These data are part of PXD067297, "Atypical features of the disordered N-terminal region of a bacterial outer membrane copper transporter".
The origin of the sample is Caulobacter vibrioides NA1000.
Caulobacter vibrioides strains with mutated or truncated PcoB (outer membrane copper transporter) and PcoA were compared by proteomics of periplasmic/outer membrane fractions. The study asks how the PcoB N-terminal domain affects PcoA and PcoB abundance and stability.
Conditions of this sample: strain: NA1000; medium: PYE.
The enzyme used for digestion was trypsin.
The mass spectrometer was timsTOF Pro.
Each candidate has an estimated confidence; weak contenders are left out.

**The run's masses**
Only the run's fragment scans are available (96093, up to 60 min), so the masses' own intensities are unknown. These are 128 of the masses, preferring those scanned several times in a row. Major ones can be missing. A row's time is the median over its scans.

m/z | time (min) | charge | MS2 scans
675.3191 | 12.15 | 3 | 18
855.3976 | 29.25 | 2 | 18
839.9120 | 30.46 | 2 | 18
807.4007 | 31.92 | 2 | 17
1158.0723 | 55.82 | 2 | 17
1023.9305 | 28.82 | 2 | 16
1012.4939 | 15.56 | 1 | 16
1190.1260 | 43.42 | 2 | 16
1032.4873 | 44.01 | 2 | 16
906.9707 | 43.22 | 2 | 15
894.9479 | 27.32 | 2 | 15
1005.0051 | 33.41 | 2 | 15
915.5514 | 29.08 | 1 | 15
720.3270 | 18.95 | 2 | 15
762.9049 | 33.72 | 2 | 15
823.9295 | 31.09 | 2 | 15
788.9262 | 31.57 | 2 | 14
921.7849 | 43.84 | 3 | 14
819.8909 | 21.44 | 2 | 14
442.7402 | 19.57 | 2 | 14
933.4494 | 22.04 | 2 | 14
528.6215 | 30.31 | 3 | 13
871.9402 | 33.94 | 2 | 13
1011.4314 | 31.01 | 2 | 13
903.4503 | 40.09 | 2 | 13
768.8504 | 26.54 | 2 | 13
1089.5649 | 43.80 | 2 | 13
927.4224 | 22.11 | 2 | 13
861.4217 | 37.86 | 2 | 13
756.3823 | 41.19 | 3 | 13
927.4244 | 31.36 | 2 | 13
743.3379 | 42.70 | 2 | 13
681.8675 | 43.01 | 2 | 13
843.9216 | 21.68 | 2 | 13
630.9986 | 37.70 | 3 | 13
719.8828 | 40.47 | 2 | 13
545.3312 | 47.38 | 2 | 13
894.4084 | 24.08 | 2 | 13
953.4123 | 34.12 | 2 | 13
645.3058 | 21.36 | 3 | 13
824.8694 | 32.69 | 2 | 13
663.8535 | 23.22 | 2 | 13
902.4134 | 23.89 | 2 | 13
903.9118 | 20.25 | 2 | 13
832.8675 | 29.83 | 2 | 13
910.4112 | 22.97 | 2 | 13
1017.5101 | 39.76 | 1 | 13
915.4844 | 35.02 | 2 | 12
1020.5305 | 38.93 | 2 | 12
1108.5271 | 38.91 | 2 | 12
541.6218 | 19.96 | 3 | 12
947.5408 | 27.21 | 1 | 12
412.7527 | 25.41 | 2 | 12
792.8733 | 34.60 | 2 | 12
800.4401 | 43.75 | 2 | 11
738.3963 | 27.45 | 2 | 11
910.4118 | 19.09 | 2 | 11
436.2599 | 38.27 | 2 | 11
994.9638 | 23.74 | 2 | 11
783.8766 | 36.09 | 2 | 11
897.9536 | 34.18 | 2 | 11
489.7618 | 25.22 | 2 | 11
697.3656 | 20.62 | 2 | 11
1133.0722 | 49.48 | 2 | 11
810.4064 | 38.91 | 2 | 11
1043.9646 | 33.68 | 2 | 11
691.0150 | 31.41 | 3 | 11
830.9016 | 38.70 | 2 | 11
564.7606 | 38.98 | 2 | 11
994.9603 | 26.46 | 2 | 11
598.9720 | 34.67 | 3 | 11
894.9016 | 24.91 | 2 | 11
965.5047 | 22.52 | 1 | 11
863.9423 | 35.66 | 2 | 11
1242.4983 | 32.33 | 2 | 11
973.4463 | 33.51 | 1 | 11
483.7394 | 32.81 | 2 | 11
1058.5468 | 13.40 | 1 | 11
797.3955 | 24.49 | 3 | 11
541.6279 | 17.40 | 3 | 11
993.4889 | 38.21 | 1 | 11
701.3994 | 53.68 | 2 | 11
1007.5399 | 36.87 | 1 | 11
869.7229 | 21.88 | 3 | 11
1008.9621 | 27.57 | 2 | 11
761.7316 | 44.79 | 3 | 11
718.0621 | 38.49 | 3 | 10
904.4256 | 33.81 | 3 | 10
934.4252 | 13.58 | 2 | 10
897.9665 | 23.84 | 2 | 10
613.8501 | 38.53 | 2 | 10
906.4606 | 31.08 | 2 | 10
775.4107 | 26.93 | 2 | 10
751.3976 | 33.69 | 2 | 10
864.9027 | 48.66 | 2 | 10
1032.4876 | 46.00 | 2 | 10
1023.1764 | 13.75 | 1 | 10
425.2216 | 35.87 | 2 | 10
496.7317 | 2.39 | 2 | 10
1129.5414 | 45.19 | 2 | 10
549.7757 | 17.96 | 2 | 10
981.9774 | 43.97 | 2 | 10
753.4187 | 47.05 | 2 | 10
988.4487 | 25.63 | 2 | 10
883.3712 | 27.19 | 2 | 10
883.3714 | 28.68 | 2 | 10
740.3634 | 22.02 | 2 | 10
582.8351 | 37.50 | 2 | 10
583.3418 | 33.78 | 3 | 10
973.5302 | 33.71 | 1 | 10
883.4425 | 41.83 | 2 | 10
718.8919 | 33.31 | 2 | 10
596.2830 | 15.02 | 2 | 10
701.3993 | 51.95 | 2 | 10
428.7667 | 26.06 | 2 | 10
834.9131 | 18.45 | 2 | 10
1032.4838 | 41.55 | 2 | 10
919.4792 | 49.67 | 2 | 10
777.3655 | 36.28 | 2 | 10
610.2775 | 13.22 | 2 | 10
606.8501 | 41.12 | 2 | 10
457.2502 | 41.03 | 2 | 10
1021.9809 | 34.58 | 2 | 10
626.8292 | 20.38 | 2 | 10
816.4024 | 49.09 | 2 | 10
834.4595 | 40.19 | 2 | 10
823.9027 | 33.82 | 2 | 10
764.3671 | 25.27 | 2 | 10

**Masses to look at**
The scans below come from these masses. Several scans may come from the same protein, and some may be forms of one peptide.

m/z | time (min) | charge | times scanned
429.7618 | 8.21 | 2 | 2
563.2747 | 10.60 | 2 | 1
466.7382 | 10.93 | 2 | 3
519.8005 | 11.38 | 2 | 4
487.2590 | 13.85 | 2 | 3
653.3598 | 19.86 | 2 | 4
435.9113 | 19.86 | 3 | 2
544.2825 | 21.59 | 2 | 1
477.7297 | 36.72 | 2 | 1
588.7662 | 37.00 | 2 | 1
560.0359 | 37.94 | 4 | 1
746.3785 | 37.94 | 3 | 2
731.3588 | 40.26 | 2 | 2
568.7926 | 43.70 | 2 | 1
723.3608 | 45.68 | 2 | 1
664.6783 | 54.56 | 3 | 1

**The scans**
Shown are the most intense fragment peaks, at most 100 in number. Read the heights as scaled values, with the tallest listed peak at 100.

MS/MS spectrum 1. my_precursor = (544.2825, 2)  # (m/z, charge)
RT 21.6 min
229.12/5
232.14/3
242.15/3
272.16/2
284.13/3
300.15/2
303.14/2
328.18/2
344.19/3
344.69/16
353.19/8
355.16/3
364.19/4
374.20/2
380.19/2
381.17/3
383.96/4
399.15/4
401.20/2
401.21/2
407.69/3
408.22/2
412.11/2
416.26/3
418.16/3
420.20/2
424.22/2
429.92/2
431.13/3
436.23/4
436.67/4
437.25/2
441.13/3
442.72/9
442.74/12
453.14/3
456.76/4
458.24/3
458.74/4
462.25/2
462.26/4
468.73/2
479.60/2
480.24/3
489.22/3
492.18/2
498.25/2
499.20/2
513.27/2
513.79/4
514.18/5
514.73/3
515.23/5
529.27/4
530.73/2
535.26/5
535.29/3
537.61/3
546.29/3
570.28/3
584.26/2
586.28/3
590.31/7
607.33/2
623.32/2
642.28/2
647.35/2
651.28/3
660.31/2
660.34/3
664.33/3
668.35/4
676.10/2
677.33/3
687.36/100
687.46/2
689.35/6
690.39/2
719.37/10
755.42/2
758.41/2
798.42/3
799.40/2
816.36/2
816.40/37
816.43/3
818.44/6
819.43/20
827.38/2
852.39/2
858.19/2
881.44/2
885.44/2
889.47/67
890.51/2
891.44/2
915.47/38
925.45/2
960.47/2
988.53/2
Fragment matches: y(2) at 232.14, y(4) at 462.25, y(5) at 590.31, y(6) at 687.36, y(6)^2 at 344.19, y(7) at 816.40, y(8) at 915.47, y(8)^2 at 458.24, b(3) at 272.16, b(4) at 401.20, b(5) at 498.25, b(5)-18 at 480.24, precursor-18^2 at 535.29, AVE internal at 300.15, EPQ internal at 355.16
Match: TAVEPQVMGR
Match confidence: 0.95
Competing matches: -
From: Glycosyltransferase (CCNA_01104, A0A0H3C8N1)

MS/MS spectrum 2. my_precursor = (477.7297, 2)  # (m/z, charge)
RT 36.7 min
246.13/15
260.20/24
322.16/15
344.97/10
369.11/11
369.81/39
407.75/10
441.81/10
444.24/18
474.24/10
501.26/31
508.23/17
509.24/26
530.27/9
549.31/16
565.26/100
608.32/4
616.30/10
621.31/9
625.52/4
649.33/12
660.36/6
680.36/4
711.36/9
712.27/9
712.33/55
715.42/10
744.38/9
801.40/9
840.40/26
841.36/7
Fragment matches: y(2) at 322.16, y(3) at 508.23, y(4) at 565.26, y(5) at 712.33
Match: ELFGWM[Oxidation]R
Match confidence: 0.99
Competing matches: -
From: Phosphogluconate dehydratase (edd, A0A0H3CB86)

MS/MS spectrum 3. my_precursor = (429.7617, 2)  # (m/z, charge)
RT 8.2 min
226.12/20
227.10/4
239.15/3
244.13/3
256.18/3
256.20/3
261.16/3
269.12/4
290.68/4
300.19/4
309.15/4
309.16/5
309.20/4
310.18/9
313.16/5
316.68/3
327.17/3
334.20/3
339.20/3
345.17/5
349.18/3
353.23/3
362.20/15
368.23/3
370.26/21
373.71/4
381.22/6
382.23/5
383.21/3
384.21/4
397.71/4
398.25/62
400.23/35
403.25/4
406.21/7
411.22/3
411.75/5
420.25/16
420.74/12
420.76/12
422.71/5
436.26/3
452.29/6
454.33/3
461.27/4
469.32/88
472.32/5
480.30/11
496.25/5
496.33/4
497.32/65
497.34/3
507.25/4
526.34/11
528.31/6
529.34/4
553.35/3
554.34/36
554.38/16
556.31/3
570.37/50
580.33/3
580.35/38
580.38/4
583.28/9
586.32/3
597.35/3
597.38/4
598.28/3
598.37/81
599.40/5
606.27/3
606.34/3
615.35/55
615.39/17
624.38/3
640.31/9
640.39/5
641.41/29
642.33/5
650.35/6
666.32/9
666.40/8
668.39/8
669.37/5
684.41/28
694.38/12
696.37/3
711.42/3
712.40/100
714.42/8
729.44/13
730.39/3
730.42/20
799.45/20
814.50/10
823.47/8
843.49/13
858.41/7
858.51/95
Fragment matches: y(2) at 261.16, y(3) at 362.20, y(4) at 461.27, b(2) at 256.18, b(4) at 398.25, b(5) at 497.32, b(6) at 598.37, y(2)-17 at 244.13, y(3)-17 at 345.17, y(6)-17 at 586.32, b(2)-17 at 239.15, b(3)-18 at 309.20, b(4)-17 at 381.22, b(5)-17 at 480.30, b(6)-18 at 580.35, b(6)-18^2 at 290.68, a(4) at 370.26, a(5) at 469.32, a(6) at 570.37, precursor-18^2 at 420.76, precursor at 858.51
Match: RVAAVTNK
Match confidence: 0.98
Competing matches: -
From: Phosphogluconate dehydratase (edd, A0A0H3CB86)

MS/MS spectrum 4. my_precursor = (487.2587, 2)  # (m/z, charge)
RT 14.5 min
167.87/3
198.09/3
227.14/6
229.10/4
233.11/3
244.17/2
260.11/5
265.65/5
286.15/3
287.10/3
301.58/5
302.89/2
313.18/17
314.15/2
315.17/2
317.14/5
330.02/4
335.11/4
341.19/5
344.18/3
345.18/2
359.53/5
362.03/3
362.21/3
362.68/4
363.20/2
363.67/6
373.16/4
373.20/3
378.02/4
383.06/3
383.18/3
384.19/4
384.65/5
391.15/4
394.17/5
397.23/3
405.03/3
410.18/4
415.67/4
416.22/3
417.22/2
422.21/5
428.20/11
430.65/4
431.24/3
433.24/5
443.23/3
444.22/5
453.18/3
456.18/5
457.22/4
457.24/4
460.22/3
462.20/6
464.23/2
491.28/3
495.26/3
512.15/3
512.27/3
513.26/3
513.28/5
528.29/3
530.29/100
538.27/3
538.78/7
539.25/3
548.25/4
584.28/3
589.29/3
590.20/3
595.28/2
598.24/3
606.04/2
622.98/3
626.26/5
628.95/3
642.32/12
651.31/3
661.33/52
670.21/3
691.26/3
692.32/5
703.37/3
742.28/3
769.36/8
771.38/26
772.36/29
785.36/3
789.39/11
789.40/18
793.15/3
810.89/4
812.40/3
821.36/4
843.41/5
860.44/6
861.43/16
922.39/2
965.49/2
Fragment matches: y(3) at 362.21, y(4) at 433.24, y(5) at 530.29, y(5)^2 at 265.65, y(6) at 661.33, y(7) at 789.40, y(8) at 860.44, b(3) at 313.18, b(4) at 444.22, y(3)-17 at 345.18, y(5)-17 at 513.26, y(7)-18 at 771.38, y(7)-17 at 772.36, y(8)-17 at 843.41, y(8)-17^2 at 422.21, b(6)-17 at 595.28, MP internal at 229.10, QM internal at 260.11, AQMP internal at 428.20
Match: LAQMPAQSK
Match confidence: 0.99
Competing matches: -
From: Glycosyltransferase (CCNA_01104, A0A0H3C8N1)

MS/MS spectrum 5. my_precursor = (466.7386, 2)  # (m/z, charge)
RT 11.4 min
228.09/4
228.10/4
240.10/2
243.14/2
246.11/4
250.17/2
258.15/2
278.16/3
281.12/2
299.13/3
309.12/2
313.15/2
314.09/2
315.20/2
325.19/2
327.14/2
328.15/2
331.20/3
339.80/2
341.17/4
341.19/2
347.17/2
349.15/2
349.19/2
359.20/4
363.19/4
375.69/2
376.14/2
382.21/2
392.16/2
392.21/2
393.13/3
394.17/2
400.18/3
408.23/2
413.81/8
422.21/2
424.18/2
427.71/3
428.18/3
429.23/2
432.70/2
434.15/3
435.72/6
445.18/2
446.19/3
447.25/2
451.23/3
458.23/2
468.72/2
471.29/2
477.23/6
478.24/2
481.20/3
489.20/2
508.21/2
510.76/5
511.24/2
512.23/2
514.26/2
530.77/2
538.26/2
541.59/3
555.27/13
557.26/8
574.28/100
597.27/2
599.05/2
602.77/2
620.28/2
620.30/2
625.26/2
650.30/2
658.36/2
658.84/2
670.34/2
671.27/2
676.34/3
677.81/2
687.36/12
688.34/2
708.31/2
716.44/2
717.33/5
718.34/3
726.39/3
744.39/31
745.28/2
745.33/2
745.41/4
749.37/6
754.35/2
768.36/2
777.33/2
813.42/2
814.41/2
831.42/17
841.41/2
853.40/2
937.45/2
Fragment matches: y(3) at 363.19, y(4) at 477.23, y(5) at 574.28, y(6) at 687.36, y(7) at 744.39, y(8) at 831.42, b(3) at 246.11, y(2)-18 at 258.15, y(5)-17 at 557.26, y(6)-17 at 670.34, y(7)-18 at 726.39, y(8)-18 at 813.42, b(3)-18 at 228.10, precursor-17^2 at 458.23, LPN internal at 325.19, GLPN internal at 382.21, PNSE internal at 428.18
Match: TSGLPNSEK
Match confidence: 0.99
Competing matches: -
From: Phosphogluconate dehydratase (edd, A0A0H3CB86)

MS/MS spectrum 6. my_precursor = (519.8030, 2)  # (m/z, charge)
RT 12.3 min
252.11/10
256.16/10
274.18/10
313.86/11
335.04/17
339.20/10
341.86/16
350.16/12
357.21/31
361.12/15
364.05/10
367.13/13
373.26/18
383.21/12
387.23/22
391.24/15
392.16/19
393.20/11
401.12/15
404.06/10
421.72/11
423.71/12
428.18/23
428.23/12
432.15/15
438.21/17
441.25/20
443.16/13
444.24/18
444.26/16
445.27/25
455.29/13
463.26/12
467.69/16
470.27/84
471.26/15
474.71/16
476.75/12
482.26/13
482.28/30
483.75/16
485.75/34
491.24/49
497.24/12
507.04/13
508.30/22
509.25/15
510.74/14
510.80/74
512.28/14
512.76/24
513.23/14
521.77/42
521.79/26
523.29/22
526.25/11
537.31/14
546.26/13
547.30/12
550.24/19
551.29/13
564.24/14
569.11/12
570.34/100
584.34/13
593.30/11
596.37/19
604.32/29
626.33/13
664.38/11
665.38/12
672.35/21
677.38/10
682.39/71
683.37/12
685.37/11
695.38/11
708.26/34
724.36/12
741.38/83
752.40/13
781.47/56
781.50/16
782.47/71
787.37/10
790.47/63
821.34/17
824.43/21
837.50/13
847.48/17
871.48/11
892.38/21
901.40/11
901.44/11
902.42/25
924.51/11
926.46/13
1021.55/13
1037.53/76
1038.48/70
Fragment matches: y(3) at 383.21, y(4) at 482.28, y(6) at 682.39, y(7) at 781.47, y(7)^2 at 391.24, y(8)^2 at 455.29, b(3) at 357.21, b(4) at 444.24, y(6)-18 at 664.38, y(6)-17 at 665.38, b(3)-18 at 339.20, b(8)-17 at 847.48, precursor-18^2 at 510.80
Match: EKVSLVHAR
Match confidence: 0.90
Competing matches: -
From: Glycosyltransferase (CCNA_01104, A0A0H3C8N1)

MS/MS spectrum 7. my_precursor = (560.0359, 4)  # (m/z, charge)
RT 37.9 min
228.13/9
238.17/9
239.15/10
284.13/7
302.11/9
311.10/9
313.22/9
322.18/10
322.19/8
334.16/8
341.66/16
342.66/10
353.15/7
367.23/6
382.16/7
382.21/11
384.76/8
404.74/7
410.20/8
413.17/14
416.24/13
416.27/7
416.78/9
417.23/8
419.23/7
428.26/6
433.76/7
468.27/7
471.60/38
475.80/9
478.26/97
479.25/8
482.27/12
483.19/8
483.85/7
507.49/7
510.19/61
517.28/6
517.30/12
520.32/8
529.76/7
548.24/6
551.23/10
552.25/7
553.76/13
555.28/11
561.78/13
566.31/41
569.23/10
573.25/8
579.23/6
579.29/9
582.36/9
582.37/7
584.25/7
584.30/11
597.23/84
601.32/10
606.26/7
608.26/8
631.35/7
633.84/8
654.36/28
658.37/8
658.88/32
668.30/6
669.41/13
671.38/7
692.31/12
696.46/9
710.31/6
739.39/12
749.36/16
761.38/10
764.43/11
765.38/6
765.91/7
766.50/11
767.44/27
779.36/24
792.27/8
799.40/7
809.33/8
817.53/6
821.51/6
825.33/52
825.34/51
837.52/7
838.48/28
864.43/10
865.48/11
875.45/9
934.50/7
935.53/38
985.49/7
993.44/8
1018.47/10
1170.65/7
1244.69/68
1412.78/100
Fragment matches: y(4) at 478.26, y(10)^2 at 566.31, y(11) at 1244.69, y(12)^2 at 658.37, y(13) at 1412.78, y(13)^3 at 471.60, b(5) at 510.19, b(6) at 597.23, b(7) at 710.31, b(8) at 825.34, b(8)^2 at 413.17, b(10) at 993.44, b(11)^2 at 553.76, y(7)-18 at 761.38, b(7)-18 at 692.31, a(6) at 569.23
Match: DGAHESLDPAIVRPVSDPFSK
Match confidence: 0.90
Competing matches: -
From: Phosphogluconate dehydratase (edd, A0A0H3CB86)

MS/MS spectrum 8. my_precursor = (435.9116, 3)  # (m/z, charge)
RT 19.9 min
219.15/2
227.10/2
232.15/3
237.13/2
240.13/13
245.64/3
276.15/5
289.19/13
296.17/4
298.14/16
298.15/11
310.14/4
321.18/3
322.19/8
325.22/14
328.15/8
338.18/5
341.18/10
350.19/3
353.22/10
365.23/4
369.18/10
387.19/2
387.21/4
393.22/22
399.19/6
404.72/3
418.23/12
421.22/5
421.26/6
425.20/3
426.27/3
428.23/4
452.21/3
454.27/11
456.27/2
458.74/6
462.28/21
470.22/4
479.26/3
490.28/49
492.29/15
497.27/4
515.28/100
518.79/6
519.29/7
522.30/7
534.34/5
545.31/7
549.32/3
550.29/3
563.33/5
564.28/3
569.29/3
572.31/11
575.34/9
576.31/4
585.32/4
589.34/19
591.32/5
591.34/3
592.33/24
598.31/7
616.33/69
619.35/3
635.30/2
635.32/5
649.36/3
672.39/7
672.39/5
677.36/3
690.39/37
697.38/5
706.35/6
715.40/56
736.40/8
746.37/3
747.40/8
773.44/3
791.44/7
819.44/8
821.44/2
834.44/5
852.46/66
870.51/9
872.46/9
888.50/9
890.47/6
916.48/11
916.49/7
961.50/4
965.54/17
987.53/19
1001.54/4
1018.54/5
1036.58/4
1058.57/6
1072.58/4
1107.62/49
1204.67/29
Fragment matches: y(3) at 289.19, y(4) at 418.23, y(5) at 515.28, y(6) at 616.33, y(7) at 715.40, y(8) at 852.46, y(9) at 965.54, y(10) at 1036.58, y(10)^2 at 518.79, y(11) at 1107.62, y(12) at 1204.67, b(4) at 341.18, b(5) at 454.27, b(6)^2 at 296.17, b(7) at 690.39, b(8) at 791.44, b(9) at 888.50, y(5)-18 at 497.27, y(6)-18 at 598.31, y(7)-18 at 697.38, y(8)-18 at 834.44, y(11)-18^2 at 545.31, b(7)-18 at 672.39, b(8)-18 at 773.44, b(8)-18^2 at 387.21, a(5) at 426.27, HV internal at 237.13, PAA internal at 240.13, PEA internal at 298.14, TPE-18 internal at 310.14, AIH internal at 322.19, TPE internal at 328.15, HVT internal at 338.18, PAAI internal at 353.22, PEAA internal at 369.18, AAIH internal at 393.22, TPEA internal at 399.19, AIHV internal at 421.26, PAAIH internal at 490.28, PAAIHV internal at 589.34, y(10)^2 13C at 519.29
Match: TPAAIHVTPEAAK
Match confidence: 0.99
Competing matches: -
From: Phosphogluconate dehydratase (edd, A0A0H3CB86)

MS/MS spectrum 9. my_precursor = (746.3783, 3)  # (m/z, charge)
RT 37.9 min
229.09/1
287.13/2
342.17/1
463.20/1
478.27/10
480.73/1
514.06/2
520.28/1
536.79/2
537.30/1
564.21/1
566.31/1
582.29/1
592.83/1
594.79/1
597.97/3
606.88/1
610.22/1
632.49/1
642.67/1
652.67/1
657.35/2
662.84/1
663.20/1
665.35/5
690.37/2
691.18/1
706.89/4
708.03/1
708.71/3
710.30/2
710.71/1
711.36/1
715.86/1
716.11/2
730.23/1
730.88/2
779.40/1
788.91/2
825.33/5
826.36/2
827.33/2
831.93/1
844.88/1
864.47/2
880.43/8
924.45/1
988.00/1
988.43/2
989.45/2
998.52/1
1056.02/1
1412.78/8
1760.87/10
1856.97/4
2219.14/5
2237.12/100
The same neutral mass as scan 7, in a different charge state and at about the same time. Shared peaks include that scan's b(7), b(8), y(4), y(10)^2 and y(13).
Fragment matches: y(4) at 478.27, y(7) at 779.40, y(10)^2 at 566.31, y(13) at 1412.78, y(13)^2 at 706.89, y(16)^2 at 864.47, y(17) at 1856.97, y(18)^3 at 665.35, b(7) at 710.30, b(8) at 825.33, b(17)^2 at 880.43, precursor at 2237.12
Match: DGAHESLDPAIVRPVSDPFSK
Match confidence: 0.90
Competing matches: -
From: Phosphogluconate dehydratase (edd, A0A0H3CB86)

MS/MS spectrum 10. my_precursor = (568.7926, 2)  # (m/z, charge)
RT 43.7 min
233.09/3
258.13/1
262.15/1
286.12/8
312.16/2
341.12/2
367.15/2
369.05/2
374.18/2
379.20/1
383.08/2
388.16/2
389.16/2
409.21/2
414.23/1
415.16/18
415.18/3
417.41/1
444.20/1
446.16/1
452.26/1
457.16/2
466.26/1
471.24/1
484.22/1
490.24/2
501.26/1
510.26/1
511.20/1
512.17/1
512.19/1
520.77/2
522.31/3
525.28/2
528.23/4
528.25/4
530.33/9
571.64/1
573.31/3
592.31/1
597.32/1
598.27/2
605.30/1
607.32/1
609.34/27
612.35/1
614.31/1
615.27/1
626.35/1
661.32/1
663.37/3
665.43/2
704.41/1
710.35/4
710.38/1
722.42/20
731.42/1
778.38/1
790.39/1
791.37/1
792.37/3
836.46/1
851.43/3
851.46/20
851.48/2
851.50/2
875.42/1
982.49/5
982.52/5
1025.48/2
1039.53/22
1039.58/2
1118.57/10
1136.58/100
Fragment matches: y(2) at 262.15, y(3) at 409.21, y(4) at 522.31, y(5) at 609.34, y(6) at 722.42, y(7) at 851.46, y(8) at 982.49, y(9) at 1039.53, b(3) at 286.12, b(4) at 415.16, b(5) at 528.25, b(6) at 615.27, b(8) at 875.42, y(5)-17 at 592.31, y(6)-18 at 704.41, b(7)-18 at 710.35, a(3) at 258.13, precursor at 1136.58
Match: PGMELSLFSR
Match confidence: 0.99
Competing matches: -
From: Phosphogluconate dehydratase (edd, A0A0H3CB86)

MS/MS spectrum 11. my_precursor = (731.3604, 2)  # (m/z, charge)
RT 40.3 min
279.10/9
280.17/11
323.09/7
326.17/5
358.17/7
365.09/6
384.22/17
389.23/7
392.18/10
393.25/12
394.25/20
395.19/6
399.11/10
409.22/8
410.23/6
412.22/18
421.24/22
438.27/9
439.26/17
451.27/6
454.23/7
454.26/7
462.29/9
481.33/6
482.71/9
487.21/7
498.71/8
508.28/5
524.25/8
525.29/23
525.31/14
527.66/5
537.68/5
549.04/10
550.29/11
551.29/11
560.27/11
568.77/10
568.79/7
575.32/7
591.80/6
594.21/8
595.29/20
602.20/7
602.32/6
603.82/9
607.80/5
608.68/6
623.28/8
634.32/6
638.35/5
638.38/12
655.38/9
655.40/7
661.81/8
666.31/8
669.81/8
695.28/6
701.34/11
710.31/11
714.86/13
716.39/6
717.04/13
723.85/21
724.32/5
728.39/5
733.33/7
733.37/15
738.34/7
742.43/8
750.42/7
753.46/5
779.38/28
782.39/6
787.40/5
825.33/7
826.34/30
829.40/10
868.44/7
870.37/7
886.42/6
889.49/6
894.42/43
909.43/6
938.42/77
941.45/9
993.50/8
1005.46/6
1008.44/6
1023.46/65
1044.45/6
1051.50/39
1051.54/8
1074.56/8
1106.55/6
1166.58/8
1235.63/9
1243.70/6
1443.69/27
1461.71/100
Fragment matches: y(6) at 779.38, y(7) at 894.42, y(8) at 1023.46, y(9)^2 at 568.77, y(10) at 1235.63, b(3) at 326.17, b(4) at 439.26, y(8)-18 at 1005.46, y(9)-17^2 at 560.27, b(4)-18 at 421.24, b(5)-18 at 550.29, precursor at 1461.71
Match: EPVLEDGM[Oxidation]LTWR
Match confidence: 0.90
Competing matches: -
From: Phosphogluconate dehydratase (edd, A0A0H3CB86)
Likely interfering peptide: SPNIILDDADFSR, charge 2, m/z 731.86; its peaks: y(3) at 409.22, b(4) at 412.22, y(4) at 524.25, y(5) at 595.29, y(6) at 710.31, b(8) at 868.44, y(8) at 938.42, y(9) at 1051.50

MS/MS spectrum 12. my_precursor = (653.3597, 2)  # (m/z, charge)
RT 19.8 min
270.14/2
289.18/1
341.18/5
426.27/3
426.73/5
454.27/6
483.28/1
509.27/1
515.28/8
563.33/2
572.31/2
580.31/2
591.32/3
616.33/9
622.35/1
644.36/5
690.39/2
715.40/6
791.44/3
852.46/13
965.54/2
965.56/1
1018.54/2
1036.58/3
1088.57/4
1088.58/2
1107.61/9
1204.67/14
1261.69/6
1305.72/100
The same neutral mass as scan 8, in a different charge state and at about the same time. Recurring here: that scan's y(5), y(6), y(7), y(8), y(9), y(10), y(11) and y(12).
Fragment matches: y(3) at 289.18, y(5) at 515.28, y(6) at 616.33, y(7) at 715.40, y(8) at 852.46, y(8)^2 at 426.73, y(9) at 965.54, y(9)^2 at 483.28, y(10) at 1036.58, y(11) at 1107.61, y(12) at 1204.67, b(3) at 270.14, b(4) at 341.18, b(5) at 454.27, b(6) at 591.32, b(7) at 690.39, b(8) at 791.44, b(10)^2 at 509.27, b(11) at 1088.57, b(12)^2 at 580.31, a(5) at 426.27, a(6) at 563.33, precursor-18^2 at 644.36, precursor at 1305.72
Match: TPAAIHVTPEAAK
Match confidence: 0.99
Competing matches: -
From: Phosphogluconate dehydratase (edd, A0A0H3CB86)

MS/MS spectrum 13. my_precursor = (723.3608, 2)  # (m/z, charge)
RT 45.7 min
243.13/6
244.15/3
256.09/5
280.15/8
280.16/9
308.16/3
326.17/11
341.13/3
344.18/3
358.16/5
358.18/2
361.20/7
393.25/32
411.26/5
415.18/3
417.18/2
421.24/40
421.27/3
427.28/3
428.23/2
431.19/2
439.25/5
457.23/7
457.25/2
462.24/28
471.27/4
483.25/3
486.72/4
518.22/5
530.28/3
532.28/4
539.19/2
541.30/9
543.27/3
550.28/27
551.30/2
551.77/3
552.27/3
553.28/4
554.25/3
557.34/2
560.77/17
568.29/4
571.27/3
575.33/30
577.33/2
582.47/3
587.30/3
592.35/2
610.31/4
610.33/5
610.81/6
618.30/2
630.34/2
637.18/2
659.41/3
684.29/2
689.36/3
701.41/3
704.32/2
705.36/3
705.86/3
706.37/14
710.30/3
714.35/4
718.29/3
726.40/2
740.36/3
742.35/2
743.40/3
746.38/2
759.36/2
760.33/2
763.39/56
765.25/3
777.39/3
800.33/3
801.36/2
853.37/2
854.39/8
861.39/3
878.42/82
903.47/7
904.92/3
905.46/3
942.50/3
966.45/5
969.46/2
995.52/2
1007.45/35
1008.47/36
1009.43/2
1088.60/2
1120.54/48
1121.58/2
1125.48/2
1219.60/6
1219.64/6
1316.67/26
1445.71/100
Against scan 11, this peptide measures about 16.00 Da lighter. The peaks in common include scan 11's b(3) and b(4). Shifted by that mass, divided by the ion's charge: that scan's y(6) to 763.39, y(7) to 878.42, y(8) to 1007.45, y(9)^2 to 560.77.
Fragment matches: y(2) at 361.20, y(3) at 462.24, y(4) at 575.33, y(5) at 706.37, y(6) at 763.39, y(7) at 878.42, y(8) at 1007.45, y(9) at 1120.54, y(9)^2 at 560.77, y(10) at 1219.60, y(10)^2 at 610.31, y(11) at 1316.67, b(3) at 326.17, b(4) at 439.25, b(5) at 568.29, y(2)-17 at 344.18, y(6)-17 at 746.38, y(7)-17 at 861.39, y(9)-18^2 at 551.77, y(9)-17^2 at 552.27, b(3)-18 at 308.16, b(4)-18 at 421.24, b(5)-18 at 550.28, b(8)-18 at 853.37, b(9)-18 at 966.45, a(4) at 411.26, precursor-18^2 at 714.35, precursor at 1445.71, LE internal at 243.13, LED internal at 358.16, LEDG internal at 415.18, DGML internal at 417.18, VLED internal at 457.23, y(10)^2 13C at 610.81
Match: EPVLEDGMLTWR
Match confidence: 0.99
Competing matches: -
From: Phosphogluconate dehydratase (edd, A0A0H3CB86)

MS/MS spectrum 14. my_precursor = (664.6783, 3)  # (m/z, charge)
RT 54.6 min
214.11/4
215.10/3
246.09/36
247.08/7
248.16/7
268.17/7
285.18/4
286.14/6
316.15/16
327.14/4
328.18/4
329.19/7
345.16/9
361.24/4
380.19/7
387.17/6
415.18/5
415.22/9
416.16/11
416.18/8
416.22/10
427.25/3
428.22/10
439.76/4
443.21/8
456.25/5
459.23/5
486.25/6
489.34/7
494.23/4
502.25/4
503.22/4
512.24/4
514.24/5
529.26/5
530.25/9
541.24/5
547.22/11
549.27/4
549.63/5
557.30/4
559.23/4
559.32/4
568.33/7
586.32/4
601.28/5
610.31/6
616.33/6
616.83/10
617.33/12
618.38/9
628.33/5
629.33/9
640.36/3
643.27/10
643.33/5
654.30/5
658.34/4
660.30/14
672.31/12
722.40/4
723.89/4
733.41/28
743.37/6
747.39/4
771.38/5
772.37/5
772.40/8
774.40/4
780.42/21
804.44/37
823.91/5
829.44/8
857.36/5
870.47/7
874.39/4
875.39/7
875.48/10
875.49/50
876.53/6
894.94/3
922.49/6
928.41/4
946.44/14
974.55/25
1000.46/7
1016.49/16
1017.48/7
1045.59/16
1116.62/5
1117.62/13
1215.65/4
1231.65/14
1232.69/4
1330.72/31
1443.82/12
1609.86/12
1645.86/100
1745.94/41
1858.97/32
Fragment matches: no assignments
Match: unidentified

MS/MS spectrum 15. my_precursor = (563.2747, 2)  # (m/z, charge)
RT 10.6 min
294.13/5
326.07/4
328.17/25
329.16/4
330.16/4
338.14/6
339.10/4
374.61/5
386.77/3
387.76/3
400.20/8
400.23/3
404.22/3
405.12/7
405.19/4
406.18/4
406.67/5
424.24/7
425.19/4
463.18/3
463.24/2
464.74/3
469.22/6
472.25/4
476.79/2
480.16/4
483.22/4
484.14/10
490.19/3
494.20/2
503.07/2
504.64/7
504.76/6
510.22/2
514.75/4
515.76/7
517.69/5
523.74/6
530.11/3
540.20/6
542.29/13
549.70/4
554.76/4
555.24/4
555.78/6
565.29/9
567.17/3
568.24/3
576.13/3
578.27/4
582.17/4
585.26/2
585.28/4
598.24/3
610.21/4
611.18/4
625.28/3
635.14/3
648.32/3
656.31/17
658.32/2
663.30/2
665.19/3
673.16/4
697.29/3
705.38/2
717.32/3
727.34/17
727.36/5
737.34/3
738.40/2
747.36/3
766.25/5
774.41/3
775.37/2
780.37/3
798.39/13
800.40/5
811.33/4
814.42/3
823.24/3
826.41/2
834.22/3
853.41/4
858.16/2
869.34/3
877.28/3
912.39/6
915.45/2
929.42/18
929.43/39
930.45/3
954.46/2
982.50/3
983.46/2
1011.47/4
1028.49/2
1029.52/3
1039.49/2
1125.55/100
Fragment matches: y(4) at 404.22, y(6) at 656.31, y(7) at 727.36, y(8) at 798.39, y(9) at 929.43, y(10) at 1028.49, y(10)^2 at 514.75, b(3) at 328.17, b(6) at 585.26, y(8)-18 at 780.37, y(9)-17 at 912.39, y(10)-17 at 1011.47, precursor-17^2 at 554.76, precursor at 1125.55
Match: PVMAADHGATR
Match confidence: 0.99
Competing matches: -
From: Glycosyltransferase (CCNA_01104, A0A0H3C8N1)

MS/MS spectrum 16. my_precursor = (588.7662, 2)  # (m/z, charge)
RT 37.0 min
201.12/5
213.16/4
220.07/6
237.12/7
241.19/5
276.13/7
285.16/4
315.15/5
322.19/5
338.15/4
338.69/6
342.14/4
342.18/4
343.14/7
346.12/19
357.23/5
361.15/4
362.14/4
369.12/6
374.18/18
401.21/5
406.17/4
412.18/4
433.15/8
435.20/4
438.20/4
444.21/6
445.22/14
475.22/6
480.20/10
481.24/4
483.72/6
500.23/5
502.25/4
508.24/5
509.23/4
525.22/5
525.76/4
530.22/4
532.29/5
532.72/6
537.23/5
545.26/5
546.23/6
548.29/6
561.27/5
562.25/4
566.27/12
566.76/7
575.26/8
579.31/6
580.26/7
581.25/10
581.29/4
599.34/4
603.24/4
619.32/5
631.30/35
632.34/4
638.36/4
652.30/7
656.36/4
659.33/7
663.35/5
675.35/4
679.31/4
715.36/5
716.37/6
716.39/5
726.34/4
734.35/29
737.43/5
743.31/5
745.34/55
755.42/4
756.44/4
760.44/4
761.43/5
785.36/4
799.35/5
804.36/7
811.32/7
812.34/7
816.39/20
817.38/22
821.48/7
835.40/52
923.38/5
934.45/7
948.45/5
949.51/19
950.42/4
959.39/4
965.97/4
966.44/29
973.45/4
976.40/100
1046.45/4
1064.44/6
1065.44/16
Fragment matches: y(2) at 237.12, y(3) at 374.18, y(4) at 445.22, y(5) at 631.30, y(6) at 745.34, y(7) at 816.39, y(8) at 976.40, b(2) at 201.12, b(3) at 361.15, b(5) at 546.23, y(7)-17 at 799.35, y(8)-17 at 959.39, y(8)-17^2 at 480.20, b(3)-18 at 343.14, b(8)-17 at 923.38, precursor-17^2 at 580.26, SC[Carbamidomethyl]AN internal at 433.15, NWAH internal at 509.23
Match: LSC[Carbamidomethyl]ANWAHAF
Match confidence: 0.99
Competing matches: -
From: Phosphogluconate dehydratase (edd, A0A0H3CB86)

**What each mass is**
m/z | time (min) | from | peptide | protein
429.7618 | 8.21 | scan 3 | RVAAVTNK | edd
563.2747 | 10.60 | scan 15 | PVMAADHGATR | Glycosyltransferase (A0A0H3C8N1)
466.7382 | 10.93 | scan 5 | TSGLPNSEK | edd
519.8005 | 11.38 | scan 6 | EKVSLVHAR | Glycosyltransferase (A0A0H3C8N1)
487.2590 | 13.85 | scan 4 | LAQMPAQSK | Glycosyltransferase (A0A0H3C8N1)
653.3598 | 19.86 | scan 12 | TPAAIHVTPEAAK | edd
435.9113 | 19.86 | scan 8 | TPAAIHVTPEAAK | edd
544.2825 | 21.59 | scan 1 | TAVEPQVMGR | Glycosyltransferase (A0A0H3C8N1)
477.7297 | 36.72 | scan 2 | ELFGWM[Oxidation]R | edd
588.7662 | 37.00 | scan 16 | LSC[Carbamidomethyl]ANWAHAF | edd
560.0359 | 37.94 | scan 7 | DGAHESLDPAIVRPVSDPFSK | edd
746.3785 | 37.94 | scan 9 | DGAHESLDPAIVRPVSDPFSK | edd
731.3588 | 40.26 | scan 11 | EPVLEDGM[Oxidation]LTWR | edd
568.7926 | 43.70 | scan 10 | PGMELSLFSR | edd
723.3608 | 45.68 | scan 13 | EPVLEDGMLTWR | edd
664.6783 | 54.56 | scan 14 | unlabelled | -

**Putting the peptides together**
- Scans 1, 4, 6 and 15: 4 peptides of Glycosyltransferase (CCNA_01104, A0A0H3C8N1). These scans cover residues 60-68, 87-95 and 297-317 of its 390 residues.
- Scans 2, 3, 5, 7, 8, 9, 10, 11, 12, 13 and 16: 8 peptides of Phosphogluconate dehydratase (edd, A0A0H3CB86). These scans cover residues 42-51, 122-131, 184-192, 266-273, 386-418, 521-533 and 582-588 of its 602 residues.